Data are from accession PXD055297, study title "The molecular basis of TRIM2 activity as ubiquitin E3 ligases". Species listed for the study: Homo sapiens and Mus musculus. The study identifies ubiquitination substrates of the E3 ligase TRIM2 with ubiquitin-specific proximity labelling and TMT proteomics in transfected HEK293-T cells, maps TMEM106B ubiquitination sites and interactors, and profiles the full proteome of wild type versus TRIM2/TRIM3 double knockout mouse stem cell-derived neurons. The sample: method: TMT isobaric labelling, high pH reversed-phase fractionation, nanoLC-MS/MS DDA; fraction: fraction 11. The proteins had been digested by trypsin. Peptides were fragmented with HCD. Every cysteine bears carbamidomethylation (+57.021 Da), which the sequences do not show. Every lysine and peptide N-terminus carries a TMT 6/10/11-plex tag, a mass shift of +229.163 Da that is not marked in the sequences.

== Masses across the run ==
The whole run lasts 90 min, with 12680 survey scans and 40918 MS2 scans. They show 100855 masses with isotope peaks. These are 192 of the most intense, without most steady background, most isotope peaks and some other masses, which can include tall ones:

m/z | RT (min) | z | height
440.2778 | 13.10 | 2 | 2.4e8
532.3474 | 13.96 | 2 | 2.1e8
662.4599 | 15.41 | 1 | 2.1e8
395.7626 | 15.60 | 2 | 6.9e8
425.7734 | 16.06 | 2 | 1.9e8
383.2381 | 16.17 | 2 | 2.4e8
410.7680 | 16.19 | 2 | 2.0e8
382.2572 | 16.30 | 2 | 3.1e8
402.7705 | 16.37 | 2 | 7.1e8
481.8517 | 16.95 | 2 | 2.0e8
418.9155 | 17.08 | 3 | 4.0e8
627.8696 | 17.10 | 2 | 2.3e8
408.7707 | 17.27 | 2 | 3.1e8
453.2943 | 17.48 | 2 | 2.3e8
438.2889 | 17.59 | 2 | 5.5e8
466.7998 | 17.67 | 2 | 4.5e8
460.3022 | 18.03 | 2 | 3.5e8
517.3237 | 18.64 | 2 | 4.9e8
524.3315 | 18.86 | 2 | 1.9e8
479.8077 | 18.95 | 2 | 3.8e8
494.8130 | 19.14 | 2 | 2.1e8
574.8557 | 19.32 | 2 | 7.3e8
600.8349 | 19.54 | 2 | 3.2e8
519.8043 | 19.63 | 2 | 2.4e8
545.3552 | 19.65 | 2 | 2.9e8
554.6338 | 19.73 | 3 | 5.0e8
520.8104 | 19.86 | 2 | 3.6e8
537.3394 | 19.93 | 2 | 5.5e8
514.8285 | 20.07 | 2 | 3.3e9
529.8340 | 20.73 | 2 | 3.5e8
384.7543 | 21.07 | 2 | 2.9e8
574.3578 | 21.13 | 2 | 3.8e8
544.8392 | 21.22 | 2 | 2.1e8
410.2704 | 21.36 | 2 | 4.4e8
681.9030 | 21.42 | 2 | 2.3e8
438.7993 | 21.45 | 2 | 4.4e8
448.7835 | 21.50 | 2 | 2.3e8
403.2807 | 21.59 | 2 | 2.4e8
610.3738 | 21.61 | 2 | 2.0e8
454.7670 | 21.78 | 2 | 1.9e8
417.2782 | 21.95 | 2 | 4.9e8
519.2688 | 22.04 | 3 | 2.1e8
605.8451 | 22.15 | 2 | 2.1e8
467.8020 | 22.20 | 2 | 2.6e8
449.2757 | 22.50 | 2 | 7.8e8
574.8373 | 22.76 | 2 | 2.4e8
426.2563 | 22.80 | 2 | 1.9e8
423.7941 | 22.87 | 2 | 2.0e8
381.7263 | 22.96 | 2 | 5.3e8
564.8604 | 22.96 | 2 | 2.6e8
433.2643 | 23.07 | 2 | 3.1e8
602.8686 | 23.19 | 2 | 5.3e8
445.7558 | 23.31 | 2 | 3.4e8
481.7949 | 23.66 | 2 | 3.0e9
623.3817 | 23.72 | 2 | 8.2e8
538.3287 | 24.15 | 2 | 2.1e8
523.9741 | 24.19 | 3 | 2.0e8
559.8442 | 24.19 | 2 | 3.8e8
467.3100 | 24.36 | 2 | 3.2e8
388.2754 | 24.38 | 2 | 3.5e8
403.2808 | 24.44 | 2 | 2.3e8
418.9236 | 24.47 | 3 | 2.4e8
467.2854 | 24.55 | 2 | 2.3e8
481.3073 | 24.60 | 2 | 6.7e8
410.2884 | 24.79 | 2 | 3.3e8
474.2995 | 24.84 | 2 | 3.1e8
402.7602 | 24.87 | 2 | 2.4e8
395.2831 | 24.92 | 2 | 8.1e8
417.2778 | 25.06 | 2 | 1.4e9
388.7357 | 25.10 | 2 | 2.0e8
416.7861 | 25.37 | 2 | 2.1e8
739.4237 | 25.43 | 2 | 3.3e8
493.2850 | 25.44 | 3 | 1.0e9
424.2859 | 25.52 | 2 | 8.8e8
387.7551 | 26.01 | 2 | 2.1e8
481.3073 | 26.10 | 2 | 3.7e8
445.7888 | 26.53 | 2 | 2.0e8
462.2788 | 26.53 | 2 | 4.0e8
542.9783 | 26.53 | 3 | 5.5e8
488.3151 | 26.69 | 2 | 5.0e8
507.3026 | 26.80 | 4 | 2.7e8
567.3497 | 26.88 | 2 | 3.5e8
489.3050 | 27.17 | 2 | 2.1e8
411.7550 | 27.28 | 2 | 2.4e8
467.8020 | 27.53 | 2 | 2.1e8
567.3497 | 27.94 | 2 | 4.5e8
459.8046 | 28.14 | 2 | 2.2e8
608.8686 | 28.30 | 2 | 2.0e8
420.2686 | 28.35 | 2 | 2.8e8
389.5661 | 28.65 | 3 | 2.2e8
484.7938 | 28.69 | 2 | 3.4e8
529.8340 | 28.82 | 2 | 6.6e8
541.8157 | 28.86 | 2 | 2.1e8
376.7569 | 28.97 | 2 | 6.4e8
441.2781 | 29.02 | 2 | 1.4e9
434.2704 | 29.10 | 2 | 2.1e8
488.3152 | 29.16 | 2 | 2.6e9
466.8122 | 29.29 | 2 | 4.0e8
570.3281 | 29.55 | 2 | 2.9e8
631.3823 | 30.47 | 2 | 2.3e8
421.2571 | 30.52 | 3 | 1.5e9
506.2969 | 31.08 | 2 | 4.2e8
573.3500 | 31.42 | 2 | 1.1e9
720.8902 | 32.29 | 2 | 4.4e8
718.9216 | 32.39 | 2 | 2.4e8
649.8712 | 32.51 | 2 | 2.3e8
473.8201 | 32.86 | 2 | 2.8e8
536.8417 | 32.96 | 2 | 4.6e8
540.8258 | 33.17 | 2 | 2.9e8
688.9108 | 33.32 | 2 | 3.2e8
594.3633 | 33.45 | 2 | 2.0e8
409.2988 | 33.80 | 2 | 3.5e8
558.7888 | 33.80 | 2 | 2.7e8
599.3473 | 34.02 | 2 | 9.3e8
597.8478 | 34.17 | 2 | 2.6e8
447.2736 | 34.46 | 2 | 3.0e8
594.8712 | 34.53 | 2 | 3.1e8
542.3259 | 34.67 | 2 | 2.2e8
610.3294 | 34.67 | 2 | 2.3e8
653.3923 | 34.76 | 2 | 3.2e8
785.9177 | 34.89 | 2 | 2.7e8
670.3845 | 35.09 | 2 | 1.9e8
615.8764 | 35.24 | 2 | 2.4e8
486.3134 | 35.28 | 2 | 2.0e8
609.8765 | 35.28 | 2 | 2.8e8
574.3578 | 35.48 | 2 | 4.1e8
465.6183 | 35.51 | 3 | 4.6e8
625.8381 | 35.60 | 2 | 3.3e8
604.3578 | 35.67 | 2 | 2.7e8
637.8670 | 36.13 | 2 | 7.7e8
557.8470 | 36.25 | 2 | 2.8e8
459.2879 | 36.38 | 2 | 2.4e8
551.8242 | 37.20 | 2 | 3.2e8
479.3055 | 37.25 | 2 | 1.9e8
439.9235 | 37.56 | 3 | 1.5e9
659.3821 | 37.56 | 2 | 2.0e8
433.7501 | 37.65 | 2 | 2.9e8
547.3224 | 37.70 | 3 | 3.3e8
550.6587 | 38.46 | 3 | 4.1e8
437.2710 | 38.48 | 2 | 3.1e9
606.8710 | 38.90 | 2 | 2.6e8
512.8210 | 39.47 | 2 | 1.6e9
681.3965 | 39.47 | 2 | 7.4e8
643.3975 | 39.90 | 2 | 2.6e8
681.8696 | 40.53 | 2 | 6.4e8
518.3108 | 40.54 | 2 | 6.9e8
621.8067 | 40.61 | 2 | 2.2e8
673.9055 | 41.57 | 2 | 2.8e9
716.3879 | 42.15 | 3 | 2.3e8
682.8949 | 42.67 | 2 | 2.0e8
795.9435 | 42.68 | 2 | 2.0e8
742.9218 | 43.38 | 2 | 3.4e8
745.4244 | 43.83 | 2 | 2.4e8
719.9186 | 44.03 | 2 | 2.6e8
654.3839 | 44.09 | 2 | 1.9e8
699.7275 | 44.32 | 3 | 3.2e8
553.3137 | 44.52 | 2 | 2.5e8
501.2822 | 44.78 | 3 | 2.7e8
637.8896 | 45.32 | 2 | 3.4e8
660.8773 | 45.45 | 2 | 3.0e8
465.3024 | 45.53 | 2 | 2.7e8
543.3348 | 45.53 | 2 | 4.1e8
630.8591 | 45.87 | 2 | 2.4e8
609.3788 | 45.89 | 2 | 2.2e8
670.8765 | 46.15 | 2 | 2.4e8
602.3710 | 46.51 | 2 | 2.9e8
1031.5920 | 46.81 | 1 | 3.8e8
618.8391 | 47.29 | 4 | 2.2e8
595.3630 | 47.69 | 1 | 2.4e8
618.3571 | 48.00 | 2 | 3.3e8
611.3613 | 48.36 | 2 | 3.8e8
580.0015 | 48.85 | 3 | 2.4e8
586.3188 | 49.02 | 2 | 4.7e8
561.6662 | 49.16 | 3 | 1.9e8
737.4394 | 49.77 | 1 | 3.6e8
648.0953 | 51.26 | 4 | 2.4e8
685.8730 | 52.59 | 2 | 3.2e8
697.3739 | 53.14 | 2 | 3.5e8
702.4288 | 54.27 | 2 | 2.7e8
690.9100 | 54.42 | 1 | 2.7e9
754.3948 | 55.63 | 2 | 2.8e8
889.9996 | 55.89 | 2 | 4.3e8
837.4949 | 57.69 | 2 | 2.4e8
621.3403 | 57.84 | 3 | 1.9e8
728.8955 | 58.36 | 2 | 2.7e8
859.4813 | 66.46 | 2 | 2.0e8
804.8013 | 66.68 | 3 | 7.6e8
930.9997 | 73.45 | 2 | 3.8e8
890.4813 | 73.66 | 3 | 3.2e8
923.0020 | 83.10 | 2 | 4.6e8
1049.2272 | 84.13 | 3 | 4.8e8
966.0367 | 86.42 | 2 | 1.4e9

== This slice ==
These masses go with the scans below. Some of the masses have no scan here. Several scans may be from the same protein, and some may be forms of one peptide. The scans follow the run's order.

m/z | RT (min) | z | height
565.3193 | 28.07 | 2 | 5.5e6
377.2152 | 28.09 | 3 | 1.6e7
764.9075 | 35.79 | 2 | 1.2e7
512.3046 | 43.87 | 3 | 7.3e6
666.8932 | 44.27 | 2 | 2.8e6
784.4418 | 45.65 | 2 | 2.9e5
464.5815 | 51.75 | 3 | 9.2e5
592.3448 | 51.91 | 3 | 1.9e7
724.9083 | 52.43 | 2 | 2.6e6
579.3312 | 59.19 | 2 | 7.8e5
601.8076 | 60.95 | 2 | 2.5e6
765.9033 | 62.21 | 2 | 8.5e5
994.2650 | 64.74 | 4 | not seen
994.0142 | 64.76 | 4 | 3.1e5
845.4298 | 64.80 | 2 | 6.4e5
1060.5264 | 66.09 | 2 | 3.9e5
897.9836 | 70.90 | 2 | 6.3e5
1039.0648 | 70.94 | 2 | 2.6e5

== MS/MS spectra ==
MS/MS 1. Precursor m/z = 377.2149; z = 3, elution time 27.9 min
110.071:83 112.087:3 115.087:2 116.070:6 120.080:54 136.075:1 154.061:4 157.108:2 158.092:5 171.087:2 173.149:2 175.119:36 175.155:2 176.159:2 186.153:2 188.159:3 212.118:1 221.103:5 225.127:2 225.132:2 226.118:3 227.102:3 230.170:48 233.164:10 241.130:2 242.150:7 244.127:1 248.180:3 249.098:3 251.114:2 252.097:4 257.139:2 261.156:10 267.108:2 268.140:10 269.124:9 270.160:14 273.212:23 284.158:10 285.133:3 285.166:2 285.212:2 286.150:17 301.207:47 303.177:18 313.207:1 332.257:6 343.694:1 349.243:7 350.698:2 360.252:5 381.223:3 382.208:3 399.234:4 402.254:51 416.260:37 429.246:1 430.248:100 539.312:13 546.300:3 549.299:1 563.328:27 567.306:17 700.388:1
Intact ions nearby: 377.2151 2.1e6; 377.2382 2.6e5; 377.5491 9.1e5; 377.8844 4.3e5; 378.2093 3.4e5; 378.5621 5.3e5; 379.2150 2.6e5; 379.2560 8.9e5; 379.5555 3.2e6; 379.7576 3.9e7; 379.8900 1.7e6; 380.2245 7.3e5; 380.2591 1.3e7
Labelled peaks: y1 +R = 175.12; y2 +Q = 303.18; y3 +L = 416.26; y4 +F = 563.33; y5 +H = 700.39; y5^2+ = 350.70; b1 +A = 301.21; b2 +E = 430.25; b3 +H = 567.31; b3^2+ = 284.16; y1-H2O = 157.11; y1-NH3 = 158.09; y2-H2O = 285.17; y2-NH3 = 286.15; y3-NH3 = 399.23; y4-NH3 = 546.30; b3-H2O = 549.30; a1 = 273.21; a2 = 402.25; a3 = 539.31; int. LQ = 242.15; int. EH-H2O = 249.10; int. HF-CO = 257.14; int. EH = 267.11; int. HF = 285.13; imm(H) = 110.07; imm(R-NH3) = 112.09; imm(F) = 120.08; intact tag = 230.17
Ranked matches:
  AEHFLQR, probability 99%

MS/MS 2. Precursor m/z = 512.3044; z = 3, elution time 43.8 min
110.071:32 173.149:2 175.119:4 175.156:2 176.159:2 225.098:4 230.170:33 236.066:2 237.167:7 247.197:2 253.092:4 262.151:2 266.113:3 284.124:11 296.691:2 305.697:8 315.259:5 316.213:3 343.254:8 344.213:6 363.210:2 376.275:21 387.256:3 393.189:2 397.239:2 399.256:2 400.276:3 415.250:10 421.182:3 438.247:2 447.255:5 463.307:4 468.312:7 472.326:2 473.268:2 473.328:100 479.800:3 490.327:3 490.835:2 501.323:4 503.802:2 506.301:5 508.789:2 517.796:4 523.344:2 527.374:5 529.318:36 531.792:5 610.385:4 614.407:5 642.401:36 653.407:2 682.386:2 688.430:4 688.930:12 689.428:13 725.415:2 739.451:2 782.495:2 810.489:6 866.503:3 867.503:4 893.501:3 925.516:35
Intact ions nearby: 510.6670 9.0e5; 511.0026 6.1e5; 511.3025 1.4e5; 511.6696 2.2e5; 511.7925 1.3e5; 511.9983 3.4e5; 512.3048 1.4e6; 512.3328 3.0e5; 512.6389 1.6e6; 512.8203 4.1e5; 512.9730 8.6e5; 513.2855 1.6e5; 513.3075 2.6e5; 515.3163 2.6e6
Labelled peaks: y1 +K = 376.28; y2 +P = 473.33; y2^2+ = 237.17; y3 +H = 610.39; y3^2+ = 305.70; y4 +D = 725.42; y4^2+ = 363.21; y6 +PA = 893.50; y6^2+ = 447.26; y7^2+ +L = 503.80; b1 +L = 343.25; b2 +G = 400.28; b3 +E = 529.32; b4 +L = 642.40; b5 +P = 739.45; b6 +A = 810.49; b7 +D = 925.52; b8^2+ +H = 531.79; y6-H2O^2+ = 438.25; a1 = 315.26; a3 = 501.32; a4 = 614.41; a6 = 782.50; prec-H2O^3+ = 506.30; int. DH-CO = 225.10; int. DH = 253.09; int. PAD = 284.12; int. PADH = 421.18; imm(H) = 110.07; intact tag = 230.17
Ranked matches:
  LGELPADHPK, probability 99%

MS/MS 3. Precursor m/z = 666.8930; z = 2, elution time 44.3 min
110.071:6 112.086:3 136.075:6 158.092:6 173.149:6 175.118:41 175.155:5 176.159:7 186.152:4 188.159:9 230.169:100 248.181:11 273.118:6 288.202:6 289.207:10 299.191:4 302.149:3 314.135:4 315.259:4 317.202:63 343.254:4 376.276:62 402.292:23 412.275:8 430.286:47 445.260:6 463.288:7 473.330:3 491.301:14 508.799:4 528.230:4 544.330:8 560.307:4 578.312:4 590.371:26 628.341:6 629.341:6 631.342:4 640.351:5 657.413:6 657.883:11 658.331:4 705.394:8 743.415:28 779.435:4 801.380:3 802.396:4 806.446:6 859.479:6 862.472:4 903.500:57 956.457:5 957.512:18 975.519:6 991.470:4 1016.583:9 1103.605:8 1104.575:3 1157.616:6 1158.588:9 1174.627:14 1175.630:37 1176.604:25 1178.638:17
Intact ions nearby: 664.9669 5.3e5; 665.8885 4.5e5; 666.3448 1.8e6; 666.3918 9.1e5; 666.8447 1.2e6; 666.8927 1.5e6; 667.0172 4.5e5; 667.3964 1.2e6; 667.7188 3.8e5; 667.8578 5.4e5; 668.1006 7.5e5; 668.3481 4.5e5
Labelled peaks: y1 +K = 376.28; y2 +D = 491.30; y3 +V = 590.37; y4 +D = 705.39; y5 +T = 806.45; y6 +P = 903.50; y7 +L = 1016.58; y7^2+ = 508.80; b1 +S = 317.20; b2 +L = 430.29; b5 +PTD = 743.42; b7 +VD = 957.51; b2-H2O = 412.28; a1 = 289.21; a2 = 402.29; prec-H2O^2+ = 657.88; int. PTD = 314.14; int. PTDVD = 528.23; intact tag = 230.17
Ranked matches:
  SLPTDVDK, probability 99%

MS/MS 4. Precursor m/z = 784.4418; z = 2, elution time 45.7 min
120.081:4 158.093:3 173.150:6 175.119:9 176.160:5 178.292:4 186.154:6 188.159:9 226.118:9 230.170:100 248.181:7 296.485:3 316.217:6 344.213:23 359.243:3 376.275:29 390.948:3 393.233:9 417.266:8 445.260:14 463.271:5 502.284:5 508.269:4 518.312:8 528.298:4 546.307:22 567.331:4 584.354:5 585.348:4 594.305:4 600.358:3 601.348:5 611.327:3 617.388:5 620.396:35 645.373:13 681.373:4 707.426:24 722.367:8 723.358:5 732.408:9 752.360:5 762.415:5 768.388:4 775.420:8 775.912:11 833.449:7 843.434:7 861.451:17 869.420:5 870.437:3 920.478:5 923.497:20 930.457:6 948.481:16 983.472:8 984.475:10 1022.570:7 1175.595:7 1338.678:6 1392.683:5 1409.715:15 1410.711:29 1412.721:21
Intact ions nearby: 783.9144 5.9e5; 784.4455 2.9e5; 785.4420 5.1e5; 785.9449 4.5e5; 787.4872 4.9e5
Labelled peaks: y1 +K = 376.28; y3 +PF = 620.40; y4 +S = 707.43; y6 +SE = 923.50; y7 +V = 1022.57; b1 +N = 344.21; b2 +T = 445.26; b3 +T = 546.31; b4 +V = 645.37; b5 +S = 732.41; b6 +E = 861.45; b7 +S = 948.48; b3-H2O = 528.30; b6-H2O = 843.43; a1 = 316.22; a2 = 417.27; a3 = 518.31; a6 = 833.45; imm(F) = 120.08; intact tag = 230.17
Ranked matches:
  NTTVSESPFK, probability 99%

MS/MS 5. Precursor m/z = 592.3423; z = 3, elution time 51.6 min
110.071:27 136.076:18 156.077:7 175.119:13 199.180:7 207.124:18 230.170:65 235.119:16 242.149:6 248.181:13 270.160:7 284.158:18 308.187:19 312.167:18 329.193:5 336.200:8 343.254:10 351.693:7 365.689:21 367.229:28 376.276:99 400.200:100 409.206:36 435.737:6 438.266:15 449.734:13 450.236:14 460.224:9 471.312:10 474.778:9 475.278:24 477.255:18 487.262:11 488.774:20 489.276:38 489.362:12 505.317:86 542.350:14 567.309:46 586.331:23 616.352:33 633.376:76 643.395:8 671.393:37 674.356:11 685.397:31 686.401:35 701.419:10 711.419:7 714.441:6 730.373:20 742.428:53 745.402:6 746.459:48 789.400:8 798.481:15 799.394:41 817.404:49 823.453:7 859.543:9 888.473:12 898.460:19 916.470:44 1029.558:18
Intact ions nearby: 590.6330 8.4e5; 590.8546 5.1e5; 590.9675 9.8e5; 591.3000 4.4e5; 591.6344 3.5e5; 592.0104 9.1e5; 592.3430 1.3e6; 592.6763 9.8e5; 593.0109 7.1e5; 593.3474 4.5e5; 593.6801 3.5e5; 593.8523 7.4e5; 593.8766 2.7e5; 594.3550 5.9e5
Labelled peaks: y1 +K = 376.28; y2 +E = 505.32; y3 +Q = 633.38; y4 +L = 746.46; y5 +I = 859.54; b1 +H = 367.23; b2 +A = 438.27; b3 +E = 567.31; b3^2+ = 284.16; b4 +Y = 730.37; b4^2+ = 365.69; b5 +S = 817.40; b5^2+ = 409.21; b6 +V = 916.47; b7 +I = 1029.56; y3-NH3 = 616.35; y3-H2O^2+ = 308.19; b5-H2O = 799.39; b5-H2O^2+ = 400.20; b6-H2O = 898.46; b6-H2O^2+ = 449.73; a6 = 888.47; int. LQ = 242.15; imm(H) = 110.07; imm(Y) = 136.08; intact tag = 230.17; b6-H2O^2+ isotope = 450.24
Ranked matches:
  HAEYSVILQEK, probability 99%
Probably co-isolated: LQAEAPHIVVGTPGR (3+), giving y1 = 175.12; y3 = 329.19; b2 = 471.31; y5 = 487.26; b3 = 542.35; y6 = 586.33; b4 = 671.39; y7 = 685.40; b5 = 742.43; y8 = 798.48

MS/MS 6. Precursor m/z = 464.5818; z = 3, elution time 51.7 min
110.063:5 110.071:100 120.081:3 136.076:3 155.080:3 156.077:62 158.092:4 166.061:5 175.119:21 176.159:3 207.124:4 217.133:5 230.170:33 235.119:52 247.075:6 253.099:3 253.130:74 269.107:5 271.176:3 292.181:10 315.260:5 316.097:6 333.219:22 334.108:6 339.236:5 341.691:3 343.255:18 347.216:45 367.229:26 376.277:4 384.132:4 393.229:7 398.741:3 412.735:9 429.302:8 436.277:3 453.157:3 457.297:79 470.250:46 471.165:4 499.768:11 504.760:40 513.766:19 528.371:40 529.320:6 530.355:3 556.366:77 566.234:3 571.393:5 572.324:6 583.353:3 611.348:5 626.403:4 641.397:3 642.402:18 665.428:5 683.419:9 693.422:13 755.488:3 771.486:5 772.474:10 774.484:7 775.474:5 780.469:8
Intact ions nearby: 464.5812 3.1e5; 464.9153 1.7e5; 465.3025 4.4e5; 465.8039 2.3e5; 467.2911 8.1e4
Labelled peaks: y1 +H = 156.08; y2 +P = 253.13; b1 +L = 343.26; b2 +N = 457.30; b3 +V = 556.37; b4 +H = 693.42; b4^2+ = 347.22; b5^2+ +M = 412.74; b6^2+ +D = 470.25; b7^2+ +S = 513.77; y2-H2O = 235.12; b7-H2O^2+ = 504.76; a1 = 315.26; a2 = 429.30; a3 = 528.37; a4 = 665.43; int. MD = 247.08; int. HM = 269.11; int. MDS-H2O = 316.10; int. MDS = 334.11; int. HMD = 384.13; int. HMDS = 471.17; imm(H) = 110.07; intact tag = 230.17
Ranked matches:
  LNVHMDSIPH, probability 99%

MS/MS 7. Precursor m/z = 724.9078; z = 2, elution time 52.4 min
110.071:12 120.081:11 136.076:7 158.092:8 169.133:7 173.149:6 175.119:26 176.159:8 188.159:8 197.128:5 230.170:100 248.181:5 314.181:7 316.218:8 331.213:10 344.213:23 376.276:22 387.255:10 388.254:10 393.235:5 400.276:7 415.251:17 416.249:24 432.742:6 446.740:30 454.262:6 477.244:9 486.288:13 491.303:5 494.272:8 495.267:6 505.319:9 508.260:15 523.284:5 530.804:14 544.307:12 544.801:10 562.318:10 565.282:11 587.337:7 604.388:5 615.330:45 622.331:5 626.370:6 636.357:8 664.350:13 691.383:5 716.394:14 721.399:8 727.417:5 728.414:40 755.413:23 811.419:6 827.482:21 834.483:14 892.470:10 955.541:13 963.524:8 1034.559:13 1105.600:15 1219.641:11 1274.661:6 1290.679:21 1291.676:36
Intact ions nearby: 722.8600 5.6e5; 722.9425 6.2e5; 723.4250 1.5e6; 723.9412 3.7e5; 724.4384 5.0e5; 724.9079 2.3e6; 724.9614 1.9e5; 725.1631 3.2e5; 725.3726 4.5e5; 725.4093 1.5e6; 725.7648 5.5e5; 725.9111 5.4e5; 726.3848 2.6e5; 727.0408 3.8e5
Labelled peaks: y1 +R = 175.12; y4 +YGV = 494.27; y5 +Q = 622.33; y6 +V = 721.40; y7 +I = 834.48; y8 +E = 963.52; y9 +A = 1034.56; y10 +A = 1105.60; b1 +N = 344.21; b2 +A = 415.25; b3 +A = 486.29; b4 +E = 615.33; b5 +I = 728.41; b6 +V = 827.48; b7 +Q = 955.54; y1-NH3 = 158.09; y3-NH3 = 314.18; y4-NH3 = 477.24; a1 = 316.22; a2 = 387.26; a4 = 587.34; prec-NH3^2+ = 716.39; imm(Y) = 136.08; intact tag = 230.17
Ranked matches:
  NAAEIVQYGVR, probability 99%

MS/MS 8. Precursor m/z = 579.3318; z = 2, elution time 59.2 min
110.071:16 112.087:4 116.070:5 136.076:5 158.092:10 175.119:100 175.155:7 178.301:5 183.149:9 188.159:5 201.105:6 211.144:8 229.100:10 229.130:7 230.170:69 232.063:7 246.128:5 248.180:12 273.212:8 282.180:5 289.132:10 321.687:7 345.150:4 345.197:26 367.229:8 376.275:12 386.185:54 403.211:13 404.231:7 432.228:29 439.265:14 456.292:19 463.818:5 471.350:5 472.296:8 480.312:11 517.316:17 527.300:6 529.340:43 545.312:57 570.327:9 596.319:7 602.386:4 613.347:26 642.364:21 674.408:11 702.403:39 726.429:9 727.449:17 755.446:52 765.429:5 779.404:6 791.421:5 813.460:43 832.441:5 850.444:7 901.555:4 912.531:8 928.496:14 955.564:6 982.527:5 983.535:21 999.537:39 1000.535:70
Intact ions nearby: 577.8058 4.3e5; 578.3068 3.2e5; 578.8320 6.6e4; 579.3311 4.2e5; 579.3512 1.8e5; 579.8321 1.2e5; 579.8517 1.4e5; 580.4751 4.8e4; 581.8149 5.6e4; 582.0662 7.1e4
Labelled peaks: y1 +R = 175.12; y3 +PM = 403.21; y5 +PL = 613.35; y6 +L = 726.43; y7 +S = 813.46; b1 +D = 345.20; b2 +S = 432.23; b3 +L = 545.31; b4 +P = 642.36; b5 +L = 755.45; b7 +PM = 983.54; y1-NH3 = 158.09; y2-NH3 = 289.13; y3-NH3 = 386.19; y5-NH3 = 596.32; b3-H2O = 527.30; a2 = 404.23; a3 = 517.32; a5 = 727.45; prec-H2O^2+ = 570.33; int. LP-CO = 183.15; int. PM-CO = 201.11; int. LP = 211.14; int. PM = 229.10; imm(R-NH3) = 112.09; intact tag = 230.17
Ranked matches:
  DSLPLPMR, probability 99%

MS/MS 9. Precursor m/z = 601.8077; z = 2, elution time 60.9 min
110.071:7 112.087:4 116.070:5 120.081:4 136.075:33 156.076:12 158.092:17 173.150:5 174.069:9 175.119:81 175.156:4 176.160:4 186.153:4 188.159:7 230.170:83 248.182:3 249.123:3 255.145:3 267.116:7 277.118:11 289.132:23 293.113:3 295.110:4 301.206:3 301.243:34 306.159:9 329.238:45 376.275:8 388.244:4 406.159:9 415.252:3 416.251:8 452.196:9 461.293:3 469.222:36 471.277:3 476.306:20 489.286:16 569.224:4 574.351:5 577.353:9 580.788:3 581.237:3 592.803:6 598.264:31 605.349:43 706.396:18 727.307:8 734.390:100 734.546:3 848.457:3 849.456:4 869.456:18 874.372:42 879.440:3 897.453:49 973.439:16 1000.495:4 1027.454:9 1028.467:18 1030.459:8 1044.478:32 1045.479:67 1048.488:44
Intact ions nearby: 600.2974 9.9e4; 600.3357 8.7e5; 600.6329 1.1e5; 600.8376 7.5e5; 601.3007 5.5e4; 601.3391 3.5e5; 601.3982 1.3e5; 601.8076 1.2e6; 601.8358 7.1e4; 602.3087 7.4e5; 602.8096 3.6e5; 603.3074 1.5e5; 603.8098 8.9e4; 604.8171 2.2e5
Labelled peaks: y1 +R = 175.12; y2 +M = 306.16; y3 +Y = 469.22; y4 +E = 598.26; y5 +E = 727.31; y6 +F = 874.37; b1 +V = 329.24; b2 +F = 476.31; b3 +E = 605.35; b4 +E = 734.39; b5 +Y = 897.45; y1-NH3 = 158.09; y2-NH3 = 289.13; y3-NH3 = 452.20; y4-NH3 = 581.24; b5-H2O = 879.44; a1 = 301.24; a3 = 577.35; a4 = 706.40; a5 = 869.46; prec-H2O^2+ = 592.80; int. FE-CO = 249.12; int. YM-CO = 267.12; int. FE = 277.12; int. EY = 293.11; int. YM = 295.11; int. FEE = 406.16; int. FEEY = 569.22; imm(R-NH3) = 112.09; imm(F) = 120.08; imm(Y) = 136.08; intact tag = 230.17
Ranked matches:
  VFEEYMR, probability 99%

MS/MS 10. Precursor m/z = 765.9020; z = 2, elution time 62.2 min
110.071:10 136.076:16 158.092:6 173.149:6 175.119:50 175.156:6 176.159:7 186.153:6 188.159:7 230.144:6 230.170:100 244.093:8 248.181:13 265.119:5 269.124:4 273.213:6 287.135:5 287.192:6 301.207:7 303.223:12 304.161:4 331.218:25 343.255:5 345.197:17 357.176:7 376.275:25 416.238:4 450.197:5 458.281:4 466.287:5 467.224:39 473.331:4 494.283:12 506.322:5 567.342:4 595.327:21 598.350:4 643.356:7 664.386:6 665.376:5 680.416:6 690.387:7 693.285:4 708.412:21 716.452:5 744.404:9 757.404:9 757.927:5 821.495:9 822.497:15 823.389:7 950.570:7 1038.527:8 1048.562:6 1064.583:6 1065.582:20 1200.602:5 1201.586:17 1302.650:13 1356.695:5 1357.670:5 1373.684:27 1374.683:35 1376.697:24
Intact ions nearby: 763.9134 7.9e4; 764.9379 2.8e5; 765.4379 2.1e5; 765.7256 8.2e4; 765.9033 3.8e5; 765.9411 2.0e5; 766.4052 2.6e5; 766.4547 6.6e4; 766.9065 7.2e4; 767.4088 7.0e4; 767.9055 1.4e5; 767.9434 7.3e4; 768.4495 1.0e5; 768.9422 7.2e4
Labelled peaks: y1 +R = 175.12; y2 +E = 304.16; y3 +Y = 467.22; y6 +LQD = 823.39; b1 +T = 331.22; b2 +Y = 494.28; b3 +T = 595.33; b4 +L = 708.41; b5 +L = 821.50; b7 +QD = 1064.58; b9 +YE = 1356.70; y1-NH3 = 158.09; y2-NH3 = 287.14; y3-NH3 = 450.20; y5-NH3 = 693.29; a1 = 303.22; a2 = 466.29; a4 = 680.42; int. LQD = 357.18; imm(Y) = 136.08; intact tag = 230.17
Ranked matches:
  TYTLLQDYER, probability 99%

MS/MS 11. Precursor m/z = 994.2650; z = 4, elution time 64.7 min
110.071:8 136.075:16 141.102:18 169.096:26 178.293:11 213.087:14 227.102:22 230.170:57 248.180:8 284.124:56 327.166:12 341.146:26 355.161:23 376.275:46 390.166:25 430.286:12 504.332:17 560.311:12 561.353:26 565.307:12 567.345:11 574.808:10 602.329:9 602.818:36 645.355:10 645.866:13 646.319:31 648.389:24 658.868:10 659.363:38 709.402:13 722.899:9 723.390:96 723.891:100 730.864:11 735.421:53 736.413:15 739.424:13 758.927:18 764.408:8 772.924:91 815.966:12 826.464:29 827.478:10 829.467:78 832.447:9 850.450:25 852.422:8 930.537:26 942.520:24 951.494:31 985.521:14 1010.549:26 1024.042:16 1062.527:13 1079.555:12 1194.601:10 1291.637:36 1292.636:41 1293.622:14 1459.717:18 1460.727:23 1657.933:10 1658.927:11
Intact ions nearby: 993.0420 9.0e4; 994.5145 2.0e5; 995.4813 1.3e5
Labelled peaks: y1 +K = 376.28; y2 +Q = 504.33; y3 +G = 561.35; y4 +S = 648.39; y5 +S = 735.42; y6 +D = 850.45; y7 +T = 951.49; y8 +Q = 1079.56; y10 +PD = 1291.64; y10^2+ = 646.32; y12 +PA = 1459.72; b2 +SL = 430.29; b3 +H = 567.35; b5 +TA = 739.42; b6 +S = 826.46; b8 +PS = 1010.55; b10^2+ +HG = 602.82; b11^2+ +I = 659.36; b12^2+ +Q = 723.39; b13^2+ +V = 772.92; b14 +L = 1657.93; b14^2+ = 829.47; b16^2+ +PE = 942.52; b17^2+ +Y = 1024.04; y6-H2O = 832.45; y8-NH3 = 1062.53; b9-H2O^2+ = 565.31; b13-NH3^2+ = 764.41; int. PA-CO = 141.10; int. PA = 169.10; int. PD = 213.09; int. PE = 227.10; int. PAD = 284.12; int. PDQ = 341.15; int. PADA = 355.16; int. PEY = 390.17; imm(H) = 110.07; imm(Y) = 136.08; intact tag = 230.17; b12^2+ isotope = 723.89; y10 isotope = 1292.64; y12 isotope = 1460.73; b14 isotope = 1658.93
Ranked matches:
  SLHTASPSHGIQVLPEYLPADAPAPDQTDSSGQK via the M+1 peak, probability 99%

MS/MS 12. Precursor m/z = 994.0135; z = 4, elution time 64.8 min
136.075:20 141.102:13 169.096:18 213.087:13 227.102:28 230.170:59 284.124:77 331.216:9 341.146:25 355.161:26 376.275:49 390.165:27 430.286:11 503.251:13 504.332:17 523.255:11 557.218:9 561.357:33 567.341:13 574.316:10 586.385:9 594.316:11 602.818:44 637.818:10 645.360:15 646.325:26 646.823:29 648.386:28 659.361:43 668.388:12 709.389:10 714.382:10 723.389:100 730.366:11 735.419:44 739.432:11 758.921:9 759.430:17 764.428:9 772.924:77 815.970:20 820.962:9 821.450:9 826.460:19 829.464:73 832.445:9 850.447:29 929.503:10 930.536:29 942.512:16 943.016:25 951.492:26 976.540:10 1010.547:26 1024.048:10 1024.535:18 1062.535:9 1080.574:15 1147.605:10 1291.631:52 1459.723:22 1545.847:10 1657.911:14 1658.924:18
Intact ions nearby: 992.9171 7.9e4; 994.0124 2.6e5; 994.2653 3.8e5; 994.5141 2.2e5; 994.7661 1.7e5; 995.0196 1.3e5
Labelled peaks: y1 +K = 376.28; y2 +Q = 504.33; y3 +G = 561.36; y4 +S = 648.39; y5 +S = 735.42; y6 +D = 850.45; y7 +T = 951.49; y10 +PDQ = 1291.63; y10^2+ = 646.33; y12 +PA = 1459.72; y12^2+ = 730.37; b2 +SL = 430.29; b3 +H = 567.34; b4 +T = 668.39; b5 +A = 739.43; b6 +S = 826.46; b8 +PS = 1010.55; b9 +H = 1147.61; b10^2+ +G = 602.82; b11^2+ +I = 659.36; b12^2+ +Q = 723.39; b13^2+ +V = 772.92; b14 +L = 1657.91; b14^2+ = 829.46; b16^2+ +PE = 942.51; b17^2+ +Y = 1024.05; b18^2+ +L = 1080.57; y6-H2O = 832.45; y8-NH3 = 1062.54; b12-H2O^2+ = 714.38; b14-NH3^2+ = 820.96; int. PA-CO = 141.10; int. PA = 169.10; int. PD = 213.09; int. PE = 227.10; int. PAD = 284.12; int. PDQ = 341.15; int. PADA = 355.16; int. PEY = 390.17; int. LPEY = 503.25; int. PDQTD = 557.22; imm(Y) = 136.08; intact tag = 230.17; y10^2+ isotope = 646.82; b16^2+ isotope = 943.02; b14 isotope = 1658.92
Ranked matches:
  SLHTASPSHGIQVLPEYLPADAPAPDQTDSSGQK, probability 99%

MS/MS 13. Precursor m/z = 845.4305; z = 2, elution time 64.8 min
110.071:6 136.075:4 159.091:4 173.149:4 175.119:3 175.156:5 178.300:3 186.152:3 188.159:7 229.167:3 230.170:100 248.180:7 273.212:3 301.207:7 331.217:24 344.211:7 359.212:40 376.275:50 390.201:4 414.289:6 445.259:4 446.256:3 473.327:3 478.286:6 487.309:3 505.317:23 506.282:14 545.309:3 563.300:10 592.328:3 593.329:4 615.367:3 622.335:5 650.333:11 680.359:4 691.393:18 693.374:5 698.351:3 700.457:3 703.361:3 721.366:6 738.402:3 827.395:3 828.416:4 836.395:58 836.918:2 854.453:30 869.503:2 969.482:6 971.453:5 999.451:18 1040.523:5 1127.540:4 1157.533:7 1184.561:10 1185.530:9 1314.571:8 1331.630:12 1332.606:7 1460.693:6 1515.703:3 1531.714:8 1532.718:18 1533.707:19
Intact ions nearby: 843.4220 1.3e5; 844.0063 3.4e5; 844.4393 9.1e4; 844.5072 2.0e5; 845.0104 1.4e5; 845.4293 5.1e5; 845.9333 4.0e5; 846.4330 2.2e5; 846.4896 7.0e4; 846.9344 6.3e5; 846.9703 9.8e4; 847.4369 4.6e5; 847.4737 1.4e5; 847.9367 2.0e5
Labelled peaks: y1 +K = 376.28; y2 +E = 505.32; y3 +W = 691.39; y4 +Y = 854.45; y5 +D = 969.48; y6 +A = 1040.52; y7 +S = 1127.54; y8 +G = 1184.56; y9 +F = 1331.63; b1 +E = 359.21; b2 +F = 506.28; b3 +G = 563.30; b4 +S = 650.33; b5 +A = 721.37; b6 +D = 836.40; b7 +Y = 999.45; b8 +W = 1185.53; b9 +E = 1314.57; y2-H2O = 487.31; b5-H2O = 703.36; a1 = 331.22; a2 = 478.29; a4 = 622.34; a5 = 693.37; a8 = 1157.53; prec-NH3^2+ = 836.92; imm(Y) = 136.08; imm(W) = 159.09; intact tag = 230.17
Ranked matches:
  EFGSADYWEK, probability 99%

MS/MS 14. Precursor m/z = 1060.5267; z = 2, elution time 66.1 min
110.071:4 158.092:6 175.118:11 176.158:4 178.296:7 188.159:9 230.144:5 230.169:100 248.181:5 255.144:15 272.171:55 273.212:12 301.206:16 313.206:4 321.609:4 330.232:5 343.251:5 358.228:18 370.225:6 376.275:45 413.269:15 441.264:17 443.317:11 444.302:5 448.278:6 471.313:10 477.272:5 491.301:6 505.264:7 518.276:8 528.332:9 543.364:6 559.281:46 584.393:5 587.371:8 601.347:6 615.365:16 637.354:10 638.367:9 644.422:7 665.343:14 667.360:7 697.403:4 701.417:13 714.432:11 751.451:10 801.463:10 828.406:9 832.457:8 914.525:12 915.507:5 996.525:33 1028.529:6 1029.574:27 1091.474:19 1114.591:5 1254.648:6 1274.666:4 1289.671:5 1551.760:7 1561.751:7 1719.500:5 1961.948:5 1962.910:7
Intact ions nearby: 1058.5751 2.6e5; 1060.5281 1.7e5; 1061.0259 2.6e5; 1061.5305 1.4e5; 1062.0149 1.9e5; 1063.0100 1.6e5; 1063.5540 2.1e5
Labelled peaks: y1 +R = 175.12; y2 +P = 272.17; y5 +TGE = 559.28; y10 = 1091.47; b1 +A = 301.21; b2 +G = 358.23; b3 +L = 471.31; b4 +G = 528.33; b5 +S = 615.37; b6 +V = 714.43; b7 +S = 801.46; b9 +LD = 1029.57; y1-NH3 = 158.09; y2-NH3 = 255.14; a1 = 273.21; a2 = 330.23; a3 = 443.32; a5 = 587.37; intact tag = 230.17
Ranked matches:
  AGLGSVSLDLCSGDTGEPR, probability 99%

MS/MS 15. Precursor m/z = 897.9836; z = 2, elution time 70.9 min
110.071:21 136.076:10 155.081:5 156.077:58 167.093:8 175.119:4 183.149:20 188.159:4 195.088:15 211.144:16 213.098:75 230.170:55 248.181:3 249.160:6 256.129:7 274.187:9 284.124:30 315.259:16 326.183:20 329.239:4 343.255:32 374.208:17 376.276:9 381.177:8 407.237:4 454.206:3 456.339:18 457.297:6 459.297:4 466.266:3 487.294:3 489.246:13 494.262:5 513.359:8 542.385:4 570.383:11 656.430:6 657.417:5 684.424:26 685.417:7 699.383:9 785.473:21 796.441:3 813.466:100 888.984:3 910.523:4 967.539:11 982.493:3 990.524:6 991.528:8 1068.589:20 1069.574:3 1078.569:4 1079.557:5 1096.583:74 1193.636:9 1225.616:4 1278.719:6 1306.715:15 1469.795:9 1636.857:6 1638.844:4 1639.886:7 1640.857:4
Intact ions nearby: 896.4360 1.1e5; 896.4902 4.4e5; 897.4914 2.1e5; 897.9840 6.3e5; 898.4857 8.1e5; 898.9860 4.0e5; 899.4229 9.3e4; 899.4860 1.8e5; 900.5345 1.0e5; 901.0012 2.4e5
Labelled peaks: y1 +H = 156.08; y2 +G = 213.10; y3 +I = 326.18; y4 +Y = 489.25; y6 +PI = 699.38; y9 +PGE = 982.49; b1 +I = 343.26; b2 +L = 456.34; b3 +G = 513.36; b4 +G = 570.38; b5 +N = 684.42; b6 +E = 813.47; b7 +P = 910.52; b8 +G = 967.54; b9 +E = 1096.58; b10 +P = 1193.64; b11 +I = 1306.72; b12 +Y = 1469.80; b14 +IG = 1639.89; y2-H2O = 195.09; b6-NH3 = 796.44; b9-H2O = 1078.57; b9-NH3 = 1079.56; a1 = 315.26; a4 = 542.39; a5 = 656.43; a6 = 785.47; a9 = 1068.59; a11 = 1278.72; prec-H2O^2+ = 888.98; int. PG = 155.08; int. PI-CO = 183.15; int. PI = 211.14; int. EPG = 284.12; int. PIY = 374.21; int. PGEP = 381.18; int. PIYI = 487.29; int. PGEPI = 494.26; imm(H) = 110.07; imm(Y) = 136.08; intact tag = 230.17
Ranked matches:
  ILGGNEPGEPIYIGH, probability 99%

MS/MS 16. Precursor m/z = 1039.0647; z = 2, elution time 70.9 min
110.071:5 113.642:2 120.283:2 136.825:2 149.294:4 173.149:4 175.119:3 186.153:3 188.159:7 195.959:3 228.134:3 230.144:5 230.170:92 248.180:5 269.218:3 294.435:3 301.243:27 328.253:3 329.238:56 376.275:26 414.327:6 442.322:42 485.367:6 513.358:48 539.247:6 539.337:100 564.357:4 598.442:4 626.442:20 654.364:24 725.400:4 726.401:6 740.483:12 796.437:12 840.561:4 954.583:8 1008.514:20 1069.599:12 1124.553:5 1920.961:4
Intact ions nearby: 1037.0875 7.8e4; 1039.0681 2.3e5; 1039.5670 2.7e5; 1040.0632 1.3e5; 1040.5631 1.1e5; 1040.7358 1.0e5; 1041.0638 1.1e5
Labelled peaks: y1 +K = 376.28; y2 +Y = 539.34; y3 +N[+0.9840] = 654.36; y4 +A = 725.40; y5 +A = 796.44; y7 +PD = 1008.51; b1 +V = 329.24; b2 +I = 442.32; b3 +A = 513.36; b4 +I = 626.44; b5 +N = 740.48; b7 +VD = 954.58; b8 +D = 1069.60; a1 = 301.24; a2 = 414.33; a3 = 485.37; a4 = 598.44; int. IN = 228.13; intact tag = 230.17
Ranked matches:
  VIAINVDDPDAAN[+0.9840]YK, probability 99%

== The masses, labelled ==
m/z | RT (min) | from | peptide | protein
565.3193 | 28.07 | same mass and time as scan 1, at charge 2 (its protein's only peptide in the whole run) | AEHFLQR | Extl2 (rests on one peptide)
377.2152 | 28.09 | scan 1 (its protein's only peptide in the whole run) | AEHFLQR | Extl2 (rests on one peptide)
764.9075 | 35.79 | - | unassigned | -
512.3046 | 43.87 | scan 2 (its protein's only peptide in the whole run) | LGELPADHPK | Pkn1 (rests on one peptide)
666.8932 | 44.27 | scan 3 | SLPTDVDK | Ppa1
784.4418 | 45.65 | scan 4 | NTTVSESPFK | Ppa1
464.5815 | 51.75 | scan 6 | LNVHMDSIPH | Selenot
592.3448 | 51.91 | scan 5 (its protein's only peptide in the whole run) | HAEYSVILQEK | Phf10 (rests on one peptide)
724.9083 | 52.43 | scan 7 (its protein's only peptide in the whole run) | NAAEIVQYGVR | Sema3c (rests on one peptide)
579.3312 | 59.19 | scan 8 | DSLPLPMR | Gpsm1
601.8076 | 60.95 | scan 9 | VFEEYMR | Selenot
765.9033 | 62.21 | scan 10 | TYTLLQDYER | Gpsm1
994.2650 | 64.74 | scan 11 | SLHTASPSHGIQVLPEYLPADAPAPDQTDSSGQK via the M+1 peak | Magi1
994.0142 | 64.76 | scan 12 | SLHTASPSHGIQVLPEYLPADAPAPDQTDSSGQK | Magi1
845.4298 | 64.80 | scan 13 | EFGSADYWEK | Mettl13
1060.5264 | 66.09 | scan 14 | AGLGSVSLDLCSGDTGEPR | Mettl13
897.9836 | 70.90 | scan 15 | ILGGNEPGEPIYIGH | Magi1
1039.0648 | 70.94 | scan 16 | VIAINVDDPDAAN[+0.9840]YK | Ppa1

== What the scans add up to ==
- Scans 3, 4 and 16: 3 peptides of Inorganic pyrophosphatase (Ppa1, Q9D819). These scans cover residues 156-170, 244-253 and 275-282 of its 289 residues.
- Scans 6 and 9: 2 peptides of Thioredoxin reductase-like selenoprotein T (Selenot, P62342). These scans cover residues 54-60 and 183-192 of its 195 residues.
- Scans 8 and 10: 2 peptides of G-protein-signaling modulator 1 (Gpsm1, Q6IR34). These scans cover residues 295-304 and 441-448 of its 673 residues.
- Scans 11, 12 and 15: 2 peptides of Membrane-associated guanylate kinase, WW and PDZ domain-containing protein 1 (Magi1, Q6RHR9). These scans cover residues 746-779 and 847-861 of its 1471 residues.
- Scans 13 and 14: 2 peptides of eEF1A lysine and N-terminal methyltransferase (Mettl13, Q91YR5). These scans cover residues 10-19 and 263-281 of its 698 residues.